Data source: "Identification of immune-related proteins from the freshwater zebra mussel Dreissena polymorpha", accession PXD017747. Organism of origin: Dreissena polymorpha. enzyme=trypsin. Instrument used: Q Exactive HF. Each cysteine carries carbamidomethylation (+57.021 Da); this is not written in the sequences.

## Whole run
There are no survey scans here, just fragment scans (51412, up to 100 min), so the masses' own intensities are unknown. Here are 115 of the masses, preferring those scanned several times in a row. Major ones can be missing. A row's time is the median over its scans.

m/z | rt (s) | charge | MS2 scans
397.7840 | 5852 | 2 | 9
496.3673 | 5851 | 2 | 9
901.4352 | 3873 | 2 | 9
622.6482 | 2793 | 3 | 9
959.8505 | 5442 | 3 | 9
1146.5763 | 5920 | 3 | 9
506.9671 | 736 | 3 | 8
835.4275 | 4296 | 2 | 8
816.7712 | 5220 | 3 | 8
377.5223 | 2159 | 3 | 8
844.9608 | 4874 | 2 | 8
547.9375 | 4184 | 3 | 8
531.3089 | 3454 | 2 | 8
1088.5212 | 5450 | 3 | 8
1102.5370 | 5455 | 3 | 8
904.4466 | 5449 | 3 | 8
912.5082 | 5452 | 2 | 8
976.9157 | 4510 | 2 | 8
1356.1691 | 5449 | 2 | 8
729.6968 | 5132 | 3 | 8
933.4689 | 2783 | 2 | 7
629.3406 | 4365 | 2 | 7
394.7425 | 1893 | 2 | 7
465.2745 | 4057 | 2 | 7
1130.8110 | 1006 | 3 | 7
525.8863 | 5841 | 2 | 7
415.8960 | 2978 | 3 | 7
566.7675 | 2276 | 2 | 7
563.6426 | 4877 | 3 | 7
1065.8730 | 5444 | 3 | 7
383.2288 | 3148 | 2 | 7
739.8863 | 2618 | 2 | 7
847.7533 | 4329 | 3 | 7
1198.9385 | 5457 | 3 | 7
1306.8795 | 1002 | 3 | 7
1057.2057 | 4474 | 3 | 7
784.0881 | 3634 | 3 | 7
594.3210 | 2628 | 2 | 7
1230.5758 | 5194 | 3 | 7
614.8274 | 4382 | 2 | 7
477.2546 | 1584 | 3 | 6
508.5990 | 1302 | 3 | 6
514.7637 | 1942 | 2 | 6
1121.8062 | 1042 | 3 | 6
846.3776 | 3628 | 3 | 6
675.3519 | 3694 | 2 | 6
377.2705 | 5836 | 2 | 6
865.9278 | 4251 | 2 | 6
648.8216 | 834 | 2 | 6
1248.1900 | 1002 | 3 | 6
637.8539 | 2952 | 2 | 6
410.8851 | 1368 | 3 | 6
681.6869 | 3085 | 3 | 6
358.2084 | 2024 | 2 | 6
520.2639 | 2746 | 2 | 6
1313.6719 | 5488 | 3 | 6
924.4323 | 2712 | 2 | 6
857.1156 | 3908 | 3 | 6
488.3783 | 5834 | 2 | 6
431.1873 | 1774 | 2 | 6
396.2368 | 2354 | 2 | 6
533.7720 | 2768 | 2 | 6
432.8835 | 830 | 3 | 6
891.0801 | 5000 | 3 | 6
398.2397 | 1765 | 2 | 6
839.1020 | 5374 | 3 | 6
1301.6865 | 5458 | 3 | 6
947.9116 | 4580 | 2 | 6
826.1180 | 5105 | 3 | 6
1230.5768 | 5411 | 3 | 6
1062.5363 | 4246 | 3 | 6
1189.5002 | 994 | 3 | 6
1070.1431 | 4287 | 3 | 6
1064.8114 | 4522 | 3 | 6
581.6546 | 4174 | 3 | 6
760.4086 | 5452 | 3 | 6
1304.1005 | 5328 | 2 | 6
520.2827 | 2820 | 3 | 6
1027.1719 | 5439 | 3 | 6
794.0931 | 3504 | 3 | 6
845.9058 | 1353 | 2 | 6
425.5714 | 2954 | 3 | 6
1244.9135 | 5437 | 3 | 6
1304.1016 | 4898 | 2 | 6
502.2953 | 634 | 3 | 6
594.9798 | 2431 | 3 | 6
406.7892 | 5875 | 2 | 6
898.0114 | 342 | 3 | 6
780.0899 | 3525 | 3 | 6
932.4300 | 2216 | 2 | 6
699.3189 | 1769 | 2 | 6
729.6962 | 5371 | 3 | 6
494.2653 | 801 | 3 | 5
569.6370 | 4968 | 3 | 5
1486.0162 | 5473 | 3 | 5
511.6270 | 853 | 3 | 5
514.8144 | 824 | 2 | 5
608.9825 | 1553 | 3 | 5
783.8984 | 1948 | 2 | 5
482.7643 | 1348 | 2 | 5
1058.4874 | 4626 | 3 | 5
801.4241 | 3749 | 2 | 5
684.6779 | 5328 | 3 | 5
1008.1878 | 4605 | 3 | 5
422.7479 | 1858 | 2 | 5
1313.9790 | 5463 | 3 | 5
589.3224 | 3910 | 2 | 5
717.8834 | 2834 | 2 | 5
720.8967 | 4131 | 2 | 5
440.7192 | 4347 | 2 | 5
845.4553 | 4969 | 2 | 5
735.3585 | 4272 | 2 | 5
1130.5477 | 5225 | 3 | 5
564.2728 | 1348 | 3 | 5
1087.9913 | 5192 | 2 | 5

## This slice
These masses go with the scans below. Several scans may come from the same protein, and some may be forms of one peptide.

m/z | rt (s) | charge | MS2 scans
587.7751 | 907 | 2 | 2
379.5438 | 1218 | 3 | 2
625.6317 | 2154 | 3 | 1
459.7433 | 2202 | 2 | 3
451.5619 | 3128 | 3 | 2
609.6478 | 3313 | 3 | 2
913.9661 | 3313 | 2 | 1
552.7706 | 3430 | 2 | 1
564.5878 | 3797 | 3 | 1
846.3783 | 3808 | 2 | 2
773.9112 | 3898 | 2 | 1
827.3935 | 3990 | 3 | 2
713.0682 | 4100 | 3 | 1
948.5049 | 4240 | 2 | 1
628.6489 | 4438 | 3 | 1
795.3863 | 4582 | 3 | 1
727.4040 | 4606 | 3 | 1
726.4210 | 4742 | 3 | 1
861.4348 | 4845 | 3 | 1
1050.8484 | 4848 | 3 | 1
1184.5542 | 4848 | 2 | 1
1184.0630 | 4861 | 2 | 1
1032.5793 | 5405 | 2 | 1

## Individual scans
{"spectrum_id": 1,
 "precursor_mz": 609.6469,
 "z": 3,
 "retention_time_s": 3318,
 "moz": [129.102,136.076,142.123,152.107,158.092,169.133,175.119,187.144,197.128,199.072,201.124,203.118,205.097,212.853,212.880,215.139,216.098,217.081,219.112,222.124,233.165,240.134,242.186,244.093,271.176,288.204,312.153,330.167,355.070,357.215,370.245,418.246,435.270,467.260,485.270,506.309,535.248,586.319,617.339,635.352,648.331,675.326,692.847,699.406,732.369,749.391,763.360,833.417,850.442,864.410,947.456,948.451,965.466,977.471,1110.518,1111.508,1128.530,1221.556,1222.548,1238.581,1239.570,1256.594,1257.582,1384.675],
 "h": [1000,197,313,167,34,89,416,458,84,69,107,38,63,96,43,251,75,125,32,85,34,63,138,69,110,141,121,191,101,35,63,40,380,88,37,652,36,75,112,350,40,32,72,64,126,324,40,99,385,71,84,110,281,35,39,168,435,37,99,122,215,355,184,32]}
Rank 1: LTDLKQYDTNEAFLR
Chance of being right: 99%
Source protein: Alpha-1,4 glucan phosphorylase (DPMN_089197, A0A9D4KVI1)
Annotated peaks: y_4 (506.309), a_2 (187.144), y_9 (1128.530), y_1 (175.119), y_7 (850.442), y_3 (435.270), y_10 (1256.594), y_5 (635.352), y_6 (749.391), y_8 (965.466), b_2 (215.139), y_10-17 (1239.570), immonium Y (136.076), b_3 (330.167), y_9-17 (1111.508), y_2 (288.204), int LK (242.186), y_6-17 (732.369), int TD (217.081), y_10-18 (1238.581), b_3-18 (312.153), y_5-18 (617.339), y_2-17 (271.176), y_8-17 (948.451), y_7-17 (833.417), y_8-18 (947.456), b_2-18 (197.128), int TN (216.098), y_11^2 (692.847), int NE (244.093), int TD-18 (199.072), b_6 (699.406), int LKQ (370.245), y_3-17 (418.246), y_9-18 (1110.518), int DLKQ (485.270), int KQYD (535.248), int DLK (357.215), y_1-17 (158.092), int AF (219.112), y_11 (1384.675)

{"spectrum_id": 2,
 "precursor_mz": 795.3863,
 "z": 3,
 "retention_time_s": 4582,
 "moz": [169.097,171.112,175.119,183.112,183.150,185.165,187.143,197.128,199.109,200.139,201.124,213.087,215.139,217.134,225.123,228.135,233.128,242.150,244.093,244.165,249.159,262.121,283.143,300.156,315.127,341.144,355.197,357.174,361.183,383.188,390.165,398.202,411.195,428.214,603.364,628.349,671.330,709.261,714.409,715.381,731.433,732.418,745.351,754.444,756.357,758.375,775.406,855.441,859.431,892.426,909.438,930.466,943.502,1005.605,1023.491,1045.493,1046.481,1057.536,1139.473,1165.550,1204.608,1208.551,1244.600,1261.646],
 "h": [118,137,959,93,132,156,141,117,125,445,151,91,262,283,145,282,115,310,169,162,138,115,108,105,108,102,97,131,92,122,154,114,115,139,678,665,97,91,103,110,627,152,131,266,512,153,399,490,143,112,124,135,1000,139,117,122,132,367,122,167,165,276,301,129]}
Rank 1: NIM(+15.99)DQINNGYFNPDQPALFR at M+1
Chance of being right: 60%
Alternative assignments: NIM(+15.99)DQINN(+0.98)GYFNPDQPALFR (confidence 20%)
The 1 Da shift has two readings: isotope or deamidation.
Source protein: Alpha-1,4 glucan phosphorylase (DPMN_089197, A0A9D4KVI1), if the peptide is right
Annotated peaks (best match): y_8 (943.502), y_1 (175.119), y_5 (603.364), y_6 (731.433), a_2 (200.139), y_9 (1057.536), b_2 (228.135), y_10 (1204.608), int DQI (357.174), int PDQ (341.144)

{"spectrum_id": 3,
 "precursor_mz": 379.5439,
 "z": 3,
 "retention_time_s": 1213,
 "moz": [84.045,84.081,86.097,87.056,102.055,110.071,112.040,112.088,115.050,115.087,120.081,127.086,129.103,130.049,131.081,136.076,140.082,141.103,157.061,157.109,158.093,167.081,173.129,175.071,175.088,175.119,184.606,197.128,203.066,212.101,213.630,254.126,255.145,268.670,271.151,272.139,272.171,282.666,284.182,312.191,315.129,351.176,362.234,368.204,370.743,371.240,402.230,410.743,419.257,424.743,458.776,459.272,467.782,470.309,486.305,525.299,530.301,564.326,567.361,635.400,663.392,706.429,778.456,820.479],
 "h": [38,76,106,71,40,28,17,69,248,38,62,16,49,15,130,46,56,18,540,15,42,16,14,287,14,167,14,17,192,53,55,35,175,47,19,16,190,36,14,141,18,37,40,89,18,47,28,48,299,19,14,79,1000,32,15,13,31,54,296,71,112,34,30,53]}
Rank 1: SDPNRPVVPR
Chance of being right: 99%
Source protein: Alpha-1,4 glucan phosphorylase (DPMN_089197, A0A9D4KVI1)
Annotated peaks: y_8^2 (467.782), y_7^2 (419.257), y_5 (567.361), a_2 (175.071), b_2 (203.066), y_2 (272.171), y_2-17 (255.145), y_1 (175.119), y_8^3 (312.191), int PNRPVV (663.392), int PNR (368.204), y_8-17^2 (459.272), immonium N (87.056), immonium R-17 (112.088), int PNRPV (564.326), int PN (212.101), y_7-17 (820.479), y_7-17^2 (410.743), y_3 (371.240), y_1-17 (158.093), y_6^2 (362.234), y_6-17 (706.429), y_4 (470.309), int NR (271.151), int PV (197.128), y_1-18 (157.109), y_5^2 (284.182), y_9^2 (525.299)

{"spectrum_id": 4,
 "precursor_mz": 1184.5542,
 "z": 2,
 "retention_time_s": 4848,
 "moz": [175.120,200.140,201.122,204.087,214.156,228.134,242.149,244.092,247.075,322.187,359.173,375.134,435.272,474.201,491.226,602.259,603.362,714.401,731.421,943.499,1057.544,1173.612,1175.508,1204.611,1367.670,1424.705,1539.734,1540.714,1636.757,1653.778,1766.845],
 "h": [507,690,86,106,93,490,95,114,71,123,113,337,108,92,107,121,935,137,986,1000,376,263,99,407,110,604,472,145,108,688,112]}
Rank 1: NIMDQINN(+0.98)GYFNPDQPALFR
Chance of being right: 98%
Source protein: Alpha-1,4 glucan phosphorylase (DPMN_089197, A0A9D4KVI1)
Annotated peaks: y_8 (943.499), y_6 (731.421), y_5 (603.362), a_2 (200.140), y_14 (1653.778), y_12 (1424.705), y_1 (175.120), b_2 (228.134), y_13 (1539.734), y_10 (1204.611), y_9 (1057.544), int MDQ (375.134), y_6-17 (714.401), y_2 (322.187), b_5 (602.259), int DQ (244.092), b_3 (359.173), y_15 (1766.845), y_11 (1367.670), y_3 (435.272), int QI (242.149), int QI-28 (214.156), b_4 (474.201), int MD (247.075)

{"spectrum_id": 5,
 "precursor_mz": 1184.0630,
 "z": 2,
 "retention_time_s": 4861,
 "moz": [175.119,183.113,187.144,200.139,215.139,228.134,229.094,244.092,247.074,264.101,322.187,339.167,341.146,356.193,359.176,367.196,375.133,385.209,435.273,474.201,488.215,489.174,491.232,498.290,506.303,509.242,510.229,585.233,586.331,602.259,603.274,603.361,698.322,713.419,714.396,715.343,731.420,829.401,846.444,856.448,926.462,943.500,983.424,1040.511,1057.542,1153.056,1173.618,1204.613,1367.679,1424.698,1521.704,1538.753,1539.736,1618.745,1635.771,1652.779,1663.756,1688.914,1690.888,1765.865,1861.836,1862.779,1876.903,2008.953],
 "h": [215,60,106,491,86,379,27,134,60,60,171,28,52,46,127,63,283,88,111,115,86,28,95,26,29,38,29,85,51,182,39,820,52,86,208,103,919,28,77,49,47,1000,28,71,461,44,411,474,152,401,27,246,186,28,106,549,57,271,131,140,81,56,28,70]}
Against scan 4, this peptide measures about 0.98 Da lighter. The peaks in common include scan 4's y_3, y_5, y_6, y_8, y_9, y_10, y_11 and y_12. Moved by the same mass: scan 4's y_13 to 1538.753, y_14 to 1652.779, y_15 to 1765.865.
Rank 1: NIMDQINNGYFNPDQPALFR
Chance of being right: 99%
Source protein: Alpha-1,4 glucan phosphorylase (DPMN_089197, A0A9D4KVI1)
Annotated peaks: y_8 (943.500), y_6 (731.420), y_5 (603.361), y_14 (1652.779), a_2 (200.139), y_10 (1204.613), y_9 (1057.542), y_12 (1424.698), b_2 (228.134), int MDQ (375.133), y_13 (1538.753), y_1 (175.119), y_6-17 (714.396), b_5 (602.259), y_2 (322.187), y_11 (1367.679), y_15 (1765.865), int DQ (244.092), b_3 (359.176), b_4 (474.201), y_3 (435.273), y_14-17 (1635.771), b_6 (715.343), int IMDQ (488.215), b_5-17 (585.233), b_16 (1861.836), y_7 (846.444), y_9-17 (1040.511), y_17 (2008.953), int MD (247.074), b_6-17 (698.322), int PDQ (341.146), y_5-17 (586.331), y_8-17 (926.462), int QIN (356.193), y_4 (506.303), y_16-17 (1876.903), b_9-17 (983.424), int NN (229.094)

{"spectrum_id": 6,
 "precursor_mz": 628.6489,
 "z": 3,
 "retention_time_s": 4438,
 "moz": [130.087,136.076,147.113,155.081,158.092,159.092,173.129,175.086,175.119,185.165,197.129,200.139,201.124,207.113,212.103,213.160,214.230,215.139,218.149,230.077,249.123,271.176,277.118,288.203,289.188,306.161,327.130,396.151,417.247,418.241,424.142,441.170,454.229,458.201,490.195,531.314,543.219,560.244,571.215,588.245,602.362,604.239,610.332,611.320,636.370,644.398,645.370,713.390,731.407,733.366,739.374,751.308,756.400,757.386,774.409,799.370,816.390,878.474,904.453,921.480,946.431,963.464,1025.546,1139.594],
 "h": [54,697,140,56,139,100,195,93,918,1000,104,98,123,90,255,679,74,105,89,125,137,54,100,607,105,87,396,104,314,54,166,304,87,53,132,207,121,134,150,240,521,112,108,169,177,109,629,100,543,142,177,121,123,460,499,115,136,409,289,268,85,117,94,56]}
Rank 1: VLYPNDNFFEGK(+43.01)ELR
Chance of being right: 90%
Source protein: Alpha-1,4 glucan phosphorylase (DPMN_089197, A0A9D4KVI1)
Annotated peaks: a_2 (185.165), y_1 (175.119), immonium Y (136.076), b_2 (213.160), y_5 (645.370), y_2 (288.203), y_6 (774.409), y_6-17 (757.386), int PND (327.130), y_3 (417.247), int PNDN (441.170), y_7-17 (904.453), y_7 (921.480), int PN (212.103), int PNDNF (588.245), y_1-17 (158.092), int FE-28 (249.123), b_7 (816.390), int YPND (490.195), int ND (230.077), y_6-18 (756.400), b_8 (963.464), b_7-17 (799.370), int FE (277.118), b_8-17 (946.431), y_2-17 (271.176)

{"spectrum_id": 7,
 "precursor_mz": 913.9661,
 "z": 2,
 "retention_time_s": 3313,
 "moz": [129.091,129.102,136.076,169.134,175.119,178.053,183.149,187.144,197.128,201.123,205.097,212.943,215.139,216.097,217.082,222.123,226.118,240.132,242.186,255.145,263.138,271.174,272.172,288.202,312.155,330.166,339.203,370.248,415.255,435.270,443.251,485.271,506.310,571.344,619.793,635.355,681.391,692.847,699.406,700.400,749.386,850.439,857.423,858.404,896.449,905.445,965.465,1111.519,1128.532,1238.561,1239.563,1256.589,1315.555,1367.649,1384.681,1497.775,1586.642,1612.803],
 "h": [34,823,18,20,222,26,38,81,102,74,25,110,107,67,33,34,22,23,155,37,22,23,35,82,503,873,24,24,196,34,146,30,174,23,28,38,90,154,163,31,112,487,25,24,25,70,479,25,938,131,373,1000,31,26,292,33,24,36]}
Same neutral mass as scan 1, in a different charge state and at about the same time. Recurring here: that scan's y_5, y_6, y_7, y_8, y_9, y_10, y_11 and y_11^2.
Rank 1: LTDLKQYDTNEAFLR
Chance of being right: 99%
Source protein: Alpha-1,4 glucan phosphorylase (DPMN_089197, A0A9D4KVI1)
Annotated peaks: y_10 (1256.589), y_9 (1128.532), b_3 (330.166), b_3-18 (312.155), y_7 (850.439), y_8 (965.465), y_10-17 (1239.563), y_11 (1384.681), y_1 (175.119), a_4 (415.255), y_4 (506.310), b_6 (699.406), int LK (242.186), y_11^2 (692.847), b_4 (443.251), y_10-18 (1238.561), y_6 (749.386), b_2 (215.139), b_2-18 (197.128), b_6-18 (681.391), y_2 (288.202), a_2 (187.144), precursor-17^2 (905.445), int TN (216.097), y_5 (635.355), y_13 (1612.803), y_3 (435.270), int TD (217.082), y_12 (1497.775), int DLKQ (485.271), y_10-18^2 (619.793), y_11-17 (1367.649), y_14^2 (857.423), y_9-17 (1111.519), int LKQ (370.248), y_2-17 (271.174), b_5 (571.344), immonium Y (136.076)

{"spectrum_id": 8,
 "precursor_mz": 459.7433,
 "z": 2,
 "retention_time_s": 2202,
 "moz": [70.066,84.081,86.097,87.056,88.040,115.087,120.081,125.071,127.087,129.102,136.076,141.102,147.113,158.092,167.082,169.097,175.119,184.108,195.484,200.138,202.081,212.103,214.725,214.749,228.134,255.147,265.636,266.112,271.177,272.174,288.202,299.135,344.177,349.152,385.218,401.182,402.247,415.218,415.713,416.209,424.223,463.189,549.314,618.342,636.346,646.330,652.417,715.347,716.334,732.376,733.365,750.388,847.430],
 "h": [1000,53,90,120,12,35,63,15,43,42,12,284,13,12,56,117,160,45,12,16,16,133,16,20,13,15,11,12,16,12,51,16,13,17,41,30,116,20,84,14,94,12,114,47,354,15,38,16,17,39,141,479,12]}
Rank 1: APNSFNLR
Chance of being right: 99%
Source protein: Alpha-1,4 glucan phosphorylase (DPMN_089197, A0A9D4KVI1)
Annotated peaks: immonium P (70.066), y_6 (750.388), y_5 (636.346), a_2 (141.102), y_1 (175.119), y_6-17 (733.365), int PN (212.103), immonium N (87.056), b_2 (169.097), y_3 (402.247), y_4 (549.314), y_7^2 (424.223), immonium L/I (86.097), y_7-17^2 (415.713), immonium F (120.081), y_2 (288.202), int PN-28 (184.108), y_3-17 (385.218), y_6-18 (732.376), y_7-18^2 (415.218), int NSF (349.152), int PNS (299.135), int NL-28 (200.138), int NS (202.081), y_2-17 (271.177), a_3 (255.147), int NL (228.134), y_1-17 (158.092), b_3-17 (266.112)

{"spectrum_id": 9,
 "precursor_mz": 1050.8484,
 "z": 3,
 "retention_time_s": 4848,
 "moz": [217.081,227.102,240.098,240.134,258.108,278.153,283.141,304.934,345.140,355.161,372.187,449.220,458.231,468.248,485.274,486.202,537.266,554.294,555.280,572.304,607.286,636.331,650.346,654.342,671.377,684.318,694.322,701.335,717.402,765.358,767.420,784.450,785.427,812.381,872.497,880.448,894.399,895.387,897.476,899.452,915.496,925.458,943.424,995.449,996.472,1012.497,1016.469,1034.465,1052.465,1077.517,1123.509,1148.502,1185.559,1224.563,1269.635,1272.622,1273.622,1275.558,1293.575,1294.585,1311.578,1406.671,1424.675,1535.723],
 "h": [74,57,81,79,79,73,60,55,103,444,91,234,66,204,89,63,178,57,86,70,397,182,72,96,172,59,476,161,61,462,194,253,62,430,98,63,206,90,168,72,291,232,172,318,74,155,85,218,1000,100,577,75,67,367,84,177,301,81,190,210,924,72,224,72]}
Rank 1: VSLAEK(+43.01)IMPAADLSEQISTAGTEASGTGNMK
Chance of being right: 90%
Source protein: Alpha-1,4 glucan phosphorylase (DPMN_089197, A0A9D4KVI1)
Annotated peaks: y_11 (1052.465), y_14 (1311.578), y_12 (1123.509), y_7 (694.322), y_8 (765.358), int PAAD (355.161), y_6 (607.286), y_13 (1224.563), y_10 (995.449), b_8 (915.496), b_7 (784.450), y_4 (449.220), y_15 (1424.675), y_21^2 (1034.465), y_14-18 isotope (1294.585), y_9 (894.399), int PAADL (468.248), b_7-17 (767.420), y_14-18 (1293.575), b_25^2 (1272.622), b_6 (671.377), b_8-18 (897.476), int SEQ (345.140), b_6-17 (654.342), int AEK(+43.01) (372.187), int LAEK(+43.01) (485.274), int PAADLS (555.280), b_12 (1269.635), int EQ-18 (240.098), int EQ (258.108), int PAA (240.134), int SE (217.081), y_2 (278.153), y_16-17 (1535.723), y_15-18 (1406.671)

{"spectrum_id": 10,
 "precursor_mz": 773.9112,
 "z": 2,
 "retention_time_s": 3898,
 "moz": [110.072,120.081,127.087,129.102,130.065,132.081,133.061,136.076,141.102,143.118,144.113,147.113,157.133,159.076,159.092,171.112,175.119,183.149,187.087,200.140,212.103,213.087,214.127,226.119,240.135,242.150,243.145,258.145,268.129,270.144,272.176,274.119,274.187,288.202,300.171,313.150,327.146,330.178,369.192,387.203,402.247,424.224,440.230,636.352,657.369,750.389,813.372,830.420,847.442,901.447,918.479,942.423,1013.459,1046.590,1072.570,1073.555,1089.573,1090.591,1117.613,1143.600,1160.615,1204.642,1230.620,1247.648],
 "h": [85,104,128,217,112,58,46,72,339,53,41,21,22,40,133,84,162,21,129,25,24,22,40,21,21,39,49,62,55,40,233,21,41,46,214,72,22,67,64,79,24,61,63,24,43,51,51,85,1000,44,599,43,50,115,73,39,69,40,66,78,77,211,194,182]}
Against scan 8, this peptide measures about 628.34 Da heavier. Shared peaks include scan 8's y_1, y_2, y_3, y_5, y_6 and y_7^2.
Rank 1: LWSAK(+43.01)APNSFNLR
Chance of being right: 90%
Source protein: Alpha-1,4 glucan phosphorylase (DPMN_089197, A0A9D4KVI1)
Annotated peaks: y_7 (847.442), y_8 (918.479), a_2 (272.176), b_2 (300.171), y_11-17 (1230.620), y_11 (1247.648), y_1 (175.119), immonium W (159.092), immonium F (120.081), y_7-17 (830.420), b_3 (387.203), y_10-17 (1143.600), y_10 (1160.615), y_9 (1089.573), int SAK(+43.01) (330.178), b_3-18 (369.192), b_4-18 (440.230), y_7^2 (424.224), y_6 (750.389), int AK(+43.01) (243.145), y_2 (288.202), y_8-17 (901.447), int SA (159.076), y_3 (402.247), int PN (212.103), y_5 (636.352), int WS (274.119)

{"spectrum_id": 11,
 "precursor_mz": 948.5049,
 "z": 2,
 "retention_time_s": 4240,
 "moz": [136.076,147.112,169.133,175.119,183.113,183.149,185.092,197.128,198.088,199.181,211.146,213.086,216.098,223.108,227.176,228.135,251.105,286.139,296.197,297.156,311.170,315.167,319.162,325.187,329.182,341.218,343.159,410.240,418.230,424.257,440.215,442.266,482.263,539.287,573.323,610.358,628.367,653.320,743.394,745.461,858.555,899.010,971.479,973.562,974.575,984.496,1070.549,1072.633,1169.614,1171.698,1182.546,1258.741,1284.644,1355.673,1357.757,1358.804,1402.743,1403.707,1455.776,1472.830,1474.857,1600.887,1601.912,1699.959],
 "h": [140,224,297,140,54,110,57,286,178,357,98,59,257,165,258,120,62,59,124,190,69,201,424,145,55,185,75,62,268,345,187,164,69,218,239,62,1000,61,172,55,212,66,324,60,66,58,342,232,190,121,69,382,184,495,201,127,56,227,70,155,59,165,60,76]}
Rank 1: LINTVADVVNNDPIVGDK
Chance of being right: 99%
Source protein: Alpha-1,4 glucan phosphorylase (DPMN_089197, A0A9D4KVI1)
Annotated peaks: y_6 (628.367), y_13 (1355.673), y_3 (319.162), a_2 (199.181), b_4-18 (424.257), y_10 (1070.549), y_9 (971.479), y_4 (418.230), b_2 (227.176), int NT (216.098), y_1 (147.112), int NTV (315.167), int NTV-18 (297.156), y_11 (1169.614), int NDPI (440.215), b_3 (341.218), y_12 (1284.644), int NT-18 (198.088), y_7 (743.394), b_4 (442.266), int IN (228.135), int PI-28 (183.149), int PI (211.146), int INT-18 (311.170), int PIVGD (482.263), y_6-18 (610.358), int VAD (286.139), int DP (213.086), int DP-28 (185.092), int INT (329.182)

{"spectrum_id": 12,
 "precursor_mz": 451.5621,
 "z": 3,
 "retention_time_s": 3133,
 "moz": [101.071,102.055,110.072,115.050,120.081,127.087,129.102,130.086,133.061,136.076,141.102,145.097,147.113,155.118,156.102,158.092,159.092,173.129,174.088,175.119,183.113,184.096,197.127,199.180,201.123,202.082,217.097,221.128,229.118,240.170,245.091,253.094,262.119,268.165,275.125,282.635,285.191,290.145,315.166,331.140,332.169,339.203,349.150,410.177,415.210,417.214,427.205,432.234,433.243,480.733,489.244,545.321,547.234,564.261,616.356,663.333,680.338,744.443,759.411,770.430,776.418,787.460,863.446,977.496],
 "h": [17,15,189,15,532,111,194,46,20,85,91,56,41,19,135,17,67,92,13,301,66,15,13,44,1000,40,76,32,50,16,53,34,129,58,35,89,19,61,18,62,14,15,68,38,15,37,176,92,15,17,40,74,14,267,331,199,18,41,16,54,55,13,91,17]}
Rank 1: DIFNSLVHHDR
Chance of being right: 99%
Source protein: Alpha-1,4 glucan phosphorylase (DPMN_089197, A0A9D4KVI1)
Annotated peaks: a_2 (201.123), immonium F (120.081), y_1 (175.119), y_4 (564.261), y_5 (663.333), immonium H (110.072), y_3 (427.205), int FN (262.119), y_7^2 (432.234), y_7 (863.446), y_4^2 (282.635), int FNS (349.150), int FNS-18 (331.140), y_2 (290.145), y_6 (776.418), b_2 (229.118), int NS (202.082), y_8^2 (489.244), y_3-17 (410.177), int HH (275.125), int HD (253.094), int NSL (315.166), y_8-17^2 (480.733), y_8 (977.496), y_1-17 (158.092), y_4-17 (547.234), y_5^2 (332.169), int NS-28 (174.088)

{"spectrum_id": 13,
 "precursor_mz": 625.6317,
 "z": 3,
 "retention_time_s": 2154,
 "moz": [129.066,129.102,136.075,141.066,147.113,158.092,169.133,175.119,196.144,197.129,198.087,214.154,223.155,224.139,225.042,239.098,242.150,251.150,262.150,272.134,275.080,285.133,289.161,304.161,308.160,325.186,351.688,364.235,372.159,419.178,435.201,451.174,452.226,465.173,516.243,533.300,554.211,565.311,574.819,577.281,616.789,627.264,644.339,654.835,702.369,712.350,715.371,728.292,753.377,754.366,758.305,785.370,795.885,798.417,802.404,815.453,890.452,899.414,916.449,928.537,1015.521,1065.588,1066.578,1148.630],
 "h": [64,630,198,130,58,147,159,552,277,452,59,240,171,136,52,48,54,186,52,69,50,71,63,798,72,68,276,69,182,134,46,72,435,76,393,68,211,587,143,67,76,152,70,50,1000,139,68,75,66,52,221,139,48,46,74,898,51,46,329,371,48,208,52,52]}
Rank 1: QLM(+15.99)NCM(+15.99)HIIHLYNR
Chance of being right: 99%
Source protein: Alpha-1,4 glucan phosphorylase (DPMN_089197, A0A9D4KVI1)
Annotated peaks: y_5 (702.369), y_6 (815.453), y_4 (565.311), y_1 (175.119), y_3 (452.226), y_7 (928.537), y_5^2 (351.688), a_2 (214.154), y_8 (1065.588), immonium Y (136.075), int HI (251.150), b_3-17 (372.159), int HI-28 (223.155), y_1-17 (158.092), b_2-18 (224.139), b_7-18^2 (465.173), y_2-17 (272.134), int HII (364.235), b_3-64 (325.186), y_8^2 (533.300), y_2 (289.161), b_2 (242.150), y_9-64 (1148.630), int NC (275.080), y_6-17 (798.417), y_3-17 (435.201)

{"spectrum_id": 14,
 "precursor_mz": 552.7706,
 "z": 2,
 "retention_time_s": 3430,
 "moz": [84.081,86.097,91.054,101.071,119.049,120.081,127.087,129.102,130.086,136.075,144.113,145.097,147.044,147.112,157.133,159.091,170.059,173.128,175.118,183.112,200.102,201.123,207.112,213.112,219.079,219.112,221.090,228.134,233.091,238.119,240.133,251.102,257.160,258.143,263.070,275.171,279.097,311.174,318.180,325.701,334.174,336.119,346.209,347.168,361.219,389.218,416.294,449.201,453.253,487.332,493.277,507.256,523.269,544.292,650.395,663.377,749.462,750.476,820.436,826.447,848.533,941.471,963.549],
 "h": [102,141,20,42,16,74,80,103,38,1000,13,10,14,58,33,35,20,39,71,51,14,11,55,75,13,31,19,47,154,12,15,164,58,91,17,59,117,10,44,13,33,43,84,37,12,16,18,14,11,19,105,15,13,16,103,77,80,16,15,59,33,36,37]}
Rank 1: YDYGIFAQK
Chance of being right: 99%
Source protein: Alpha-1,4 glucan phosphorylase (DPMN_089197, A0A9D4KVI1)
Annotated peaks: immonium Y (136.075), a_2 (251.102), immonium L/I (86.097), b_2 (279.097), y_4 (493.277), y_1-18 (129.102), immonium K-17 (84.081), y_2-17 (258.143), y_3 (346.209), y_6 (663.377), immonium F (120.081), y_7 (826.447), y_2 (275.171), y_1 (147.112), y_2-18 (257.160), int GIF (318.180), int DYG (336.119), immonium Q (101.071), y_1-17 (130.086), y_8 (941.471), int YGI (334.174), int FA (219.112), int YG (221.090), int GIFA (389.218), int AQ (200.102), int DYGI (449.201)

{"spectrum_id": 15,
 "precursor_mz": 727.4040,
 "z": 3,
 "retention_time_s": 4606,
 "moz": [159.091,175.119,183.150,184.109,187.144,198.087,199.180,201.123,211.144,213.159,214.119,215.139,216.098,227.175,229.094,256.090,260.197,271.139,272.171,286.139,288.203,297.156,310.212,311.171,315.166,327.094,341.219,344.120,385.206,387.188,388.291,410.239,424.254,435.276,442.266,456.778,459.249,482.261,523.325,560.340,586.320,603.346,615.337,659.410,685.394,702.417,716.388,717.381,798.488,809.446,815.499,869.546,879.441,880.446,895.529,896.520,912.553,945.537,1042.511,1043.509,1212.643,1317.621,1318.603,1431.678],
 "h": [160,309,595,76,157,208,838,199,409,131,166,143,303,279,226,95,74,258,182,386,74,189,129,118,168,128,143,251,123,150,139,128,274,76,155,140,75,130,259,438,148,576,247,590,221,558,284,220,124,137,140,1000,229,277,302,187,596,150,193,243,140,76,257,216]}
Rank 1: LINTVADVVNNDPIVGDK(+43.01)LK
Chance of being right: 35%
Source protein: Alpha-1,4 glucan phosphorylase (DPMN_089197, A0A9D4KVI1), if the peptide is right
Annotated peaks: a_2 (199.180), y_8 (912.553), y_5 (603.346), y_6 (702.417), int VAD (286.139), y_8-17 (895.529), b_2 (227.175), b_4-18 (424.254), b_5-18 (523.325), int NND (344.120), y_6-17 (685.394), int NTV-18 (297.156), int NTV (315.166), b_4 (442.266), int TVAD (387.188), y_5-17 (586.320), b_3 (341.219), y_7 (815.499), y_8^2 (456.778), b_8-17 (809.446), int PIVGD (482.261), int PIV (310.212), int VADV (385.206), y_2 (260.197)

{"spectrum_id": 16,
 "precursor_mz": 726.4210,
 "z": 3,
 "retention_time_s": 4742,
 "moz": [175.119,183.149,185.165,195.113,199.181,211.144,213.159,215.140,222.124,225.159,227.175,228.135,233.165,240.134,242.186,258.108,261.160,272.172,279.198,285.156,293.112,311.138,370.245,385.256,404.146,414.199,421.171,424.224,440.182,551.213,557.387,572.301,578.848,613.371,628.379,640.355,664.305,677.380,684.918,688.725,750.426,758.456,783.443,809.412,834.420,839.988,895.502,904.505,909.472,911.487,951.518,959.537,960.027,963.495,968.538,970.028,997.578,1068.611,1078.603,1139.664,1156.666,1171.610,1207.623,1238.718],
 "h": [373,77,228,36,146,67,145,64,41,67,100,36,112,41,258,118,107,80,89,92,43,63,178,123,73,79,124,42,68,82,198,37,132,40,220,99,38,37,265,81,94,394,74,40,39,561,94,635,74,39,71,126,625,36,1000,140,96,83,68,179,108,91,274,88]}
Rank 1: LKQEYFLVAATLQDIIRR
Chance of being right: 99%
Source protein: Alpha-1,4 glucan phosphorylase (DPMN_089197, A0A9D4KVI1)
Annotated peaks: y_16^2 (968.538), y_15^2 (904.505), y_16-17^2 (960.027), y_14^2 (839.988), y_13^2 (758.456), y_1 (175.119), y_12^2 (684.918), b_2 (242.186), int LV-28 (185.165), y_11^2 (628.379), y_4 (557.387), y_10-17 (1139.664), b_3 (370.245), int II-28 (199.181), int LV (213.159), y_10^2 (578.848), y_16-18^2 (959.537), int QEY (421.171), int QE (258.108), int FL-28 (233.165), y_10 (1156.666), int FL (261.160), int II (227.175), y_8-17 (997.578), y_15-18^2 (895.502), y_4^2 (279.198), y_11-17 (1238.718), y_9-17 (1068.611), y_17^3 (688.725), y_6-17 (783.443), int EYF (440.182), b_2-17 (225.159), int TL (215.140), int YF (311.138), int EY (293.112), int YFL (424.224), b_6 (809.412)

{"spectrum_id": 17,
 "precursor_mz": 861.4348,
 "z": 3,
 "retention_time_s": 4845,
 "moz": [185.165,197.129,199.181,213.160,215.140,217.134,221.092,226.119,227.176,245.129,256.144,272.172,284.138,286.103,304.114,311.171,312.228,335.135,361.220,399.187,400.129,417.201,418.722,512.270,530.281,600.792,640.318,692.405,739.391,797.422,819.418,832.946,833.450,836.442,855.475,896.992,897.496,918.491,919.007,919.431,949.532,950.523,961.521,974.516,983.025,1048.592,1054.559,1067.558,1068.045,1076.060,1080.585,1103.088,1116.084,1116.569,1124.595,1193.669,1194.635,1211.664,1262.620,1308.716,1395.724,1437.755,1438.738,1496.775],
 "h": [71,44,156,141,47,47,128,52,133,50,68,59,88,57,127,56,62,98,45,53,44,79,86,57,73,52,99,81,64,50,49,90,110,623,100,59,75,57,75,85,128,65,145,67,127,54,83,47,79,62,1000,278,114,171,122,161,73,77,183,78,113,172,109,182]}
Rank 1: YGNPWEK(+43.01)ARPEYVLPVNFFGR
Chance of being right: 90%
Source protein: Alpha-1,4 glucan phosphorylase (DPMN_089197, A0A9D4KVI1)
Annotated peaks: y_7 (836.442), y_12 (1437.755), b_2 (221.092), y_8 (949.532), y_16^2 (983.025), y_18^2 (1124.595), y_18-17^2 (1116.084), y_14^2 isotope (833.450), y_5 (640.318), b_3 (335.135), y_14^2 (832.946), y_7^2 (418.722), y_10 (1211.664), y_10-17 (1194.635), y_16-17^2 (974.516), y_6 (739.391), y_17^2 (1076.060), y_15^2 (918.491), int PVN (311.171), y_9 (1048.592), y_13^2 (797.422), y_7-17 (819.418), y_17-17^2 (1067.558)

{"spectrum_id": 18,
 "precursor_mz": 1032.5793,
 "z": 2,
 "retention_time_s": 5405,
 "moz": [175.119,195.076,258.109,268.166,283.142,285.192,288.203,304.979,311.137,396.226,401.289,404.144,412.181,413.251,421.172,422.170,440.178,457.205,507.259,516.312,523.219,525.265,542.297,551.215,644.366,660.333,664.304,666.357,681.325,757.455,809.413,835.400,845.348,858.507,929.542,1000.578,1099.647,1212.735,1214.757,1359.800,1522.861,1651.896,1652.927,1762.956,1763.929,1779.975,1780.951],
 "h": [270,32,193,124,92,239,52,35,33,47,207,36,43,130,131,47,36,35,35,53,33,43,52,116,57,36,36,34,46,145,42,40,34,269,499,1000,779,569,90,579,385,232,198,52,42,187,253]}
Rank 1: LK(+43.01)QEYFLVAATLQDIIR
Chance of being right: 90%
Source protein: Alpha-1,4 glucan phosphorylase (DPMN_089197, A0A9D4KVI1)
Annotated peaks: y_9 (1000.578), y_10 (1099.647), y_12 (1359.800), y_11 (1212.735), y_8 (929.542), y_13 (1522.861), y_1 (175.119), y_7 (858.507), b_2 (285.192), y_14 (1651.896), y_3 (401.289), int QE (258.109), y_15 (1779.975), y_6 (757.455), int QEY (421.172), b_3 (413.251), b_2-17 (268.166), int YF-28 (283.142), y_5 (644.366), y_4 (516.312), b_4 (542.297), y_15-17 (1762.956), y_2 (288.203), b_3-17 (396.226), b_4-17 (525.265), b_6-17 (835.400), int YF (311.137)

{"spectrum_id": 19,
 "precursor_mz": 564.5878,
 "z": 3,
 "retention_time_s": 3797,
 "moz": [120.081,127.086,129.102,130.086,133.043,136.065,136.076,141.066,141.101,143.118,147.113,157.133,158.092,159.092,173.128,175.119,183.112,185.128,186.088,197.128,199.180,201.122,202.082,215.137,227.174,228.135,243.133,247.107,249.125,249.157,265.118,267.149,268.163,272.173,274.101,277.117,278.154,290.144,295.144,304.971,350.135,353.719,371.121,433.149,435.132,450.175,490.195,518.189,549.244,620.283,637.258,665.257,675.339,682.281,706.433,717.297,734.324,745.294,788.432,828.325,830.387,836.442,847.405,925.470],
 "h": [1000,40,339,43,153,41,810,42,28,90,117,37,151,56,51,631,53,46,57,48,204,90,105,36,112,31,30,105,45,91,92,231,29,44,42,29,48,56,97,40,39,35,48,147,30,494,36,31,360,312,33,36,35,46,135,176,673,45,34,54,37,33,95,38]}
Rank 1: FFNSGEYINAVCDR
Chance of being right: 99%
Source protein: Alpha-1,4 glucan phosphorylase (DPMN_089197, A0A9D4KVI1)
Annotated peaks: immonium F (120.081), immonium Y (136.076), y_6 (734.324), y_1 (175.119), y_3 (450.175), y_4 (549.244), y_5 (620.283), a_2 (267.149), y_6-17 (717.297), immonium C(cam) (133.043), y_1-17 (158.092), y_3-17 (433.149), int NS (202.082), b_2 (295.144), y_7 (847.405), int NA (186.088), y_2 (290.144), b_7-17 (828.325), b_6 (682.281), int SGE (274.101), int GEY (350.135), y_7-17 (830.387), b_6-17 (665.257), int IN (228.135)

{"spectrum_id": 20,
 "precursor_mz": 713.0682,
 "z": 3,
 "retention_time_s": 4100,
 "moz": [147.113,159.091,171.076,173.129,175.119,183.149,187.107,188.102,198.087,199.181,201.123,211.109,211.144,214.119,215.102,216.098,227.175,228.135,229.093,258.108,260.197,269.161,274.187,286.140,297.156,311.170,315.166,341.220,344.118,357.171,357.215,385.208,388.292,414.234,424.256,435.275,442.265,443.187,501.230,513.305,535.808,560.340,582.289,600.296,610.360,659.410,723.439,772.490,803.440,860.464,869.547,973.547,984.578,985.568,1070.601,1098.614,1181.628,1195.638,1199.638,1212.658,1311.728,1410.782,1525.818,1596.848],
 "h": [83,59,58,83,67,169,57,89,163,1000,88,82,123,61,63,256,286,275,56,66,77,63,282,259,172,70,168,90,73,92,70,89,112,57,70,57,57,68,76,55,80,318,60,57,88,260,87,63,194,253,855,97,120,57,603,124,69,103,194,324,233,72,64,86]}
Compared with scan 11, this peptide measures about 241.19 Da heavier. The peaks in common include scan 11's b_2, b_3, b_4 and y_1. Shifted by that mass: that scan's y_3 to 560.340 (y_5 here), y_4 to 659.410 (y_6 here), y_6 to 869.547 (y_8 here), y_7 to 984.578 (y_9 here), y_9 to 1212.658 (y_11 here).
Rank 1: LINTVADVVNNDPIVGDKLK
Chance of being right: 99%
Source protein: Alpha-1,4 glucan phosphorylase (DPMN_089197, A0A9D4KVI1)
Annotated peaks: a_2 (199.181), y_8 (869.547), y_11 (1212.658), y_5 (560.340), b_2 (227.175), int IN (228.135), y_6 (659.410), int VAD (286.140), int NT (216.098), y_12 (1311.728), int NTV-18 (297.156), int PI-28 (183.149), int NTV (315.166), int NT-18 (198.087), y_10 (1098.614), int PI (211.144), y_9 (984.578), y_3 (388.292), y_11-17 (1195.638), b_3 (341.220), int NT-28 (188.102), int VADV (385.208), int PIVGDK (610.360), int TV (201.123), y_15 (1596.848), y_1 (147.113), int TV-28 (173.129), y_2 (260.197), int NND (344.118), y_13 (1410.782), int DKL (357.215), b_4-18 (424.256), int VNND (443.187), y_14 (1525.818), int DV (215.102), y_7 (772.490), int VN (214.119), int GDKL (414.234), int DV-28 (187.107), y_8^2 (435.275), b_4 (442.265), int NN (229.093)

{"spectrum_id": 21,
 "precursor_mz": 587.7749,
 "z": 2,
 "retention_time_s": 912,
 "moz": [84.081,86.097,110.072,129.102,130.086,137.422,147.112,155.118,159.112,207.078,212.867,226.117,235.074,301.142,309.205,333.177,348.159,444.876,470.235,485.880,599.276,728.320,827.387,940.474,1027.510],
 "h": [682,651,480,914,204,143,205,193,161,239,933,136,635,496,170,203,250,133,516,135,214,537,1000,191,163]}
Rank 1: M(+15.99)SIVEEHGEK
Chance of being right: 99%
Source protein: Alpha-1,4 glucan phosphorylase (DPMN_089197, A0A9D4KVI1)
Annotated peaks: y_7 (827.387), y_1-18 (129.102), immonium K-17 (84.081), immonium L/I (86.097), b_2 (235.074), y_6 (728.320), y_4 (470.235), immonium H (110.072), b_3 (348.159), a_2 (207.078), y_5 (599.276), y_1 (147.112), y_1-17 (130.086), y_3 (333.177), y_8 (940.474), y_9 (1027.510)

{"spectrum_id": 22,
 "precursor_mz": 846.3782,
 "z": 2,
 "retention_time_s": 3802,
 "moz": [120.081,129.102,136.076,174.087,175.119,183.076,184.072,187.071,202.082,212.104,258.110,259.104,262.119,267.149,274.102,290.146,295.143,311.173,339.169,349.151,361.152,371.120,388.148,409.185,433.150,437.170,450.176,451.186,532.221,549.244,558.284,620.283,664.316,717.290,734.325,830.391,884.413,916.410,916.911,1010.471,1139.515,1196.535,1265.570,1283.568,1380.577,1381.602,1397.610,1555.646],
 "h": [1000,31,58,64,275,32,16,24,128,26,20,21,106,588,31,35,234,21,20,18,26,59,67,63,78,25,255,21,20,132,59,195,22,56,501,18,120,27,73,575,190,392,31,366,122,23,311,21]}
Same neutral mass as scan 19, at another charge and at about the same time. Shared peaks include scan 19's b_2, y_1, y_2, y_3, y_4, y_5 and y_6.
Rank 1: FFNSGEYINAVCDR
Chance of being right: 99%
Source protein: Alpha-1,4 glucan phosphorylase (DPMN_089197, A0A9D4KVI1)
Annotated peaks: immonium F (120.081), a_2 (267.149), y_8 (1010.471), y_6 (734.325), y_10 (1196.535), y_11 (1283.568), y_12 (1397.610), y_1 (175.119), y_3 (450.176), b_2 (295.143), y_5 (620.283), y_9 (1139.515), y_4 (549.244), int NS (202.082), y_12-17 (1380.577), int FN (262.119), y_3-17 (433.150), int NSGE (388.148), int NS-28 (174.087), b_3 (409.185), immonium Y (136.076), y_2 (290.146), int SGE (274.102), int SGEY (437.170), int GE (187.071), int NSG (259.104), y_4-17 (532.221), int FNS (349.151), int NS-18 (184.072)

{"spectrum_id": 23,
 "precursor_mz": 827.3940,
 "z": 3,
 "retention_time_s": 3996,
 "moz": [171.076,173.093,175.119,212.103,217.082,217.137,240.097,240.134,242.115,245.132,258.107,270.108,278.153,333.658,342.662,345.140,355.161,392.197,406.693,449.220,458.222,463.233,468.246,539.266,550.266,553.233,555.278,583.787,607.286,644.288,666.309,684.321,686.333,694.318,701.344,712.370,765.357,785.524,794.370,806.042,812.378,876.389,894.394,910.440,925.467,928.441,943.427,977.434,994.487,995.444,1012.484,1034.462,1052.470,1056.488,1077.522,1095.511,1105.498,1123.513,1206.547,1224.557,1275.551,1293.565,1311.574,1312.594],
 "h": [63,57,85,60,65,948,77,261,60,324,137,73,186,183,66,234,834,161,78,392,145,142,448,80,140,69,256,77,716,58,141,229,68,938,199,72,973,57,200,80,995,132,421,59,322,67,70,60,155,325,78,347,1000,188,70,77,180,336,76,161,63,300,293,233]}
Against scan 9, this peptide measures about 670.36 Da lighter. The peaks in common include that scan's y_8, y_9, y_10, y_11, y_12, y_13, y_14 and y_21^2. Shifted by that mass: that scan's b_8 to 245.132 (b_2 here).
Rank 1: IMPAADLSEQISTAGTEASGTGNMK
Chance of being right: 99%
Source protein: Alpha-1,4 glucan phosphorylase (DPMN_089197, A0A9D4KVI1)
Annotated peaks: y_11 (1052.470), y_8 (765.357), a_2 (217.137), y_7 (694.318), int PAAD (355.161), y_6 (607.286), int PAADL (468.246), y_9 (894.394), y_4 (449.220), y_21^2 (1034.462), y_12 (1123.513), y_10 (995.444), b_2 (245.132), y_14-18 (1293.565), y_14 (1311.574), int PAA (240.134), int PAADLS (555.278), int SEQ (345.140), b_10 (1056.488), y_2 (278.153), y_12-18 (1105.498), y_3 (392.197), y_13 (1224.557), int LSEQ (458.222), y_5 (550.266), int EQ (258.107), y_9-18 (876.389), int EQ-18 (240.097), y_13-18 (1206.547), b_7 (712.370), b_9 (928.441), int SE (217.082), y_10-18 (977.434), b_9-18 (910.440), int TA (173.093)

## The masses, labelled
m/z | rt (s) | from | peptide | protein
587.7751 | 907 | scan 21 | M(+15.99)SIVEEHGEK | Alpha-1,4 glucan phosphorylase (A0A9D4KVI1)
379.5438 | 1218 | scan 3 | SDPNRPVVPR | Alpha-1,4 glucan phosphorylase (A0A9D4KVI1)
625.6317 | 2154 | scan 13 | QLM(+15.99)NCM(+15.99)HIIHLYNR | Alpha-1,4 glucan phosphorylase (A0A9D4KVI1)
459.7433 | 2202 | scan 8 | APNSFNLR | Alpha-1,4 glucan phosphorylase (A0A9D4KVI1)
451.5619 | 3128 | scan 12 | DIFNSLVHHDR | Alpha-1,4 glucan phosphorylase (A0A9D4KVI1)
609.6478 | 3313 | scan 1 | LTDLKQYDTNEAFLR | Alpha-1,4 glucan phosphorylase (A0A9D4KVI1)
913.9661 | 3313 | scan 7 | LTDLKQYDTNEAFLR | Alpha-1,4 glucan phosphorylase (A0A9D4KVI1)
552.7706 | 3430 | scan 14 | YDYGIFAQK | Alpha-1,4 glucan phosphorylase (A0A9D4KVI1)
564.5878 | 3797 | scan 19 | FFNSGEYINAVCDR | Alpha-1,4 glucan phosphorylase (A0A9D4KVI1)
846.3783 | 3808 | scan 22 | FFNSGEYINAVCDR | Alpha-1,4 glucan phosphorylase (A0A9D4KVI1)
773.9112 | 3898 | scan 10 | LWSAK(+43.01)APNSFNLR | Alpha-1,4 glucan phosphorylase (A0A9D4KVI1)
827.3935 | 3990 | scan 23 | IMPAADLSEQISTAGTEASGTGNMK | Alpha-1,4 glucan phosphorylase (A0A9D4KVI1)
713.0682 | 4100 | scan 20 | LINTVADVVNNDPIVGDKLK | Alpha-1,4 glucan phosphorylase (A0A9D4KVI1)
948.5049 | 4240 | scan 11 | LINTVADVVNNDPIVGDK | Alpha-1,4 glucan phosphorylase (A0A9D4KVI1)
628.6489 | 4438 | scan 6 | VLYPNDNFFEGK(+43.01)ELR | Alpha-1,4 glucan phosphorylase (A0A9D4KVI1)
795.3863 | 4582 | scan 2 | NIM(+15.99)DQINNGYFNPDQPALFR at M+1 (uncertain) | Alpha-1,4 glucan phosphorylase (A0A9D4KVI1), if the peptide is right
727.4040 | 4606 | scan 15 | LINTVADVVNNDPIVGDK(+43.01)LK (only a guess) | Alpha-1,4 glucan phosphorylase (A0A9D4KVI1), if the peptide is right
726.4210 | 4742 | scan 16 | LKQEYFLVAATLQDIIRR | Alpha-1,4 glucan phosphorylase (A0A9D4KVI1)
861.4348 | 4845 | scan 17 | YGNPWEK(+43.01)ARPEYVLPVNFFGR | Alpha-1,4 glucan phosphorylase (A0A9D4KVI1)
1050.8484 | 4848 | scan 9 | VSLAEK(+43.01)IMPAADLSEQISTAGTEASGTGNMK | Alpha-1,4 glucan phosphorylase (A0A9D4KVI1)
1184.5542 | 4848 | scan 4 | NIMDQINN(+0.98)GYFNPDQPALFR | Alpha-1,4 glucan phosphorylase (A0A9D4KVI1)
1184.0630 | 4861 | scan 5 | NIMDQINNGYFNPDQPALFR | Alpha-1,4 glucan phosphorylase (A0A9D4KVI1)
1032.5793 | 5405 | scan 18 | LK(+43.01)QEYFLVAATLQDIIR | Alpha-1,4 glucan phosphorylase (A0A9D4KVI1)

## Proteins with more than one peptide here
- Scans 1, 3, 4, 5, 6, 7, 8, 9, 10, 11, 12, 13, 14, 16, 17, 18, 19, 20, 21, 22 and 23: 18 peptides of Alpha-1,4 glucan phosphorylase (DPMN_089197, A0A9D4KVI1). These scans cover residues 81-89, 105-125, 163-189, 198-230, 348-357, 438-452, 496-509, 512-521, 542-561, 570-600 and 660-690 of its 774 residues. Scans 2 and 15 may belong here too.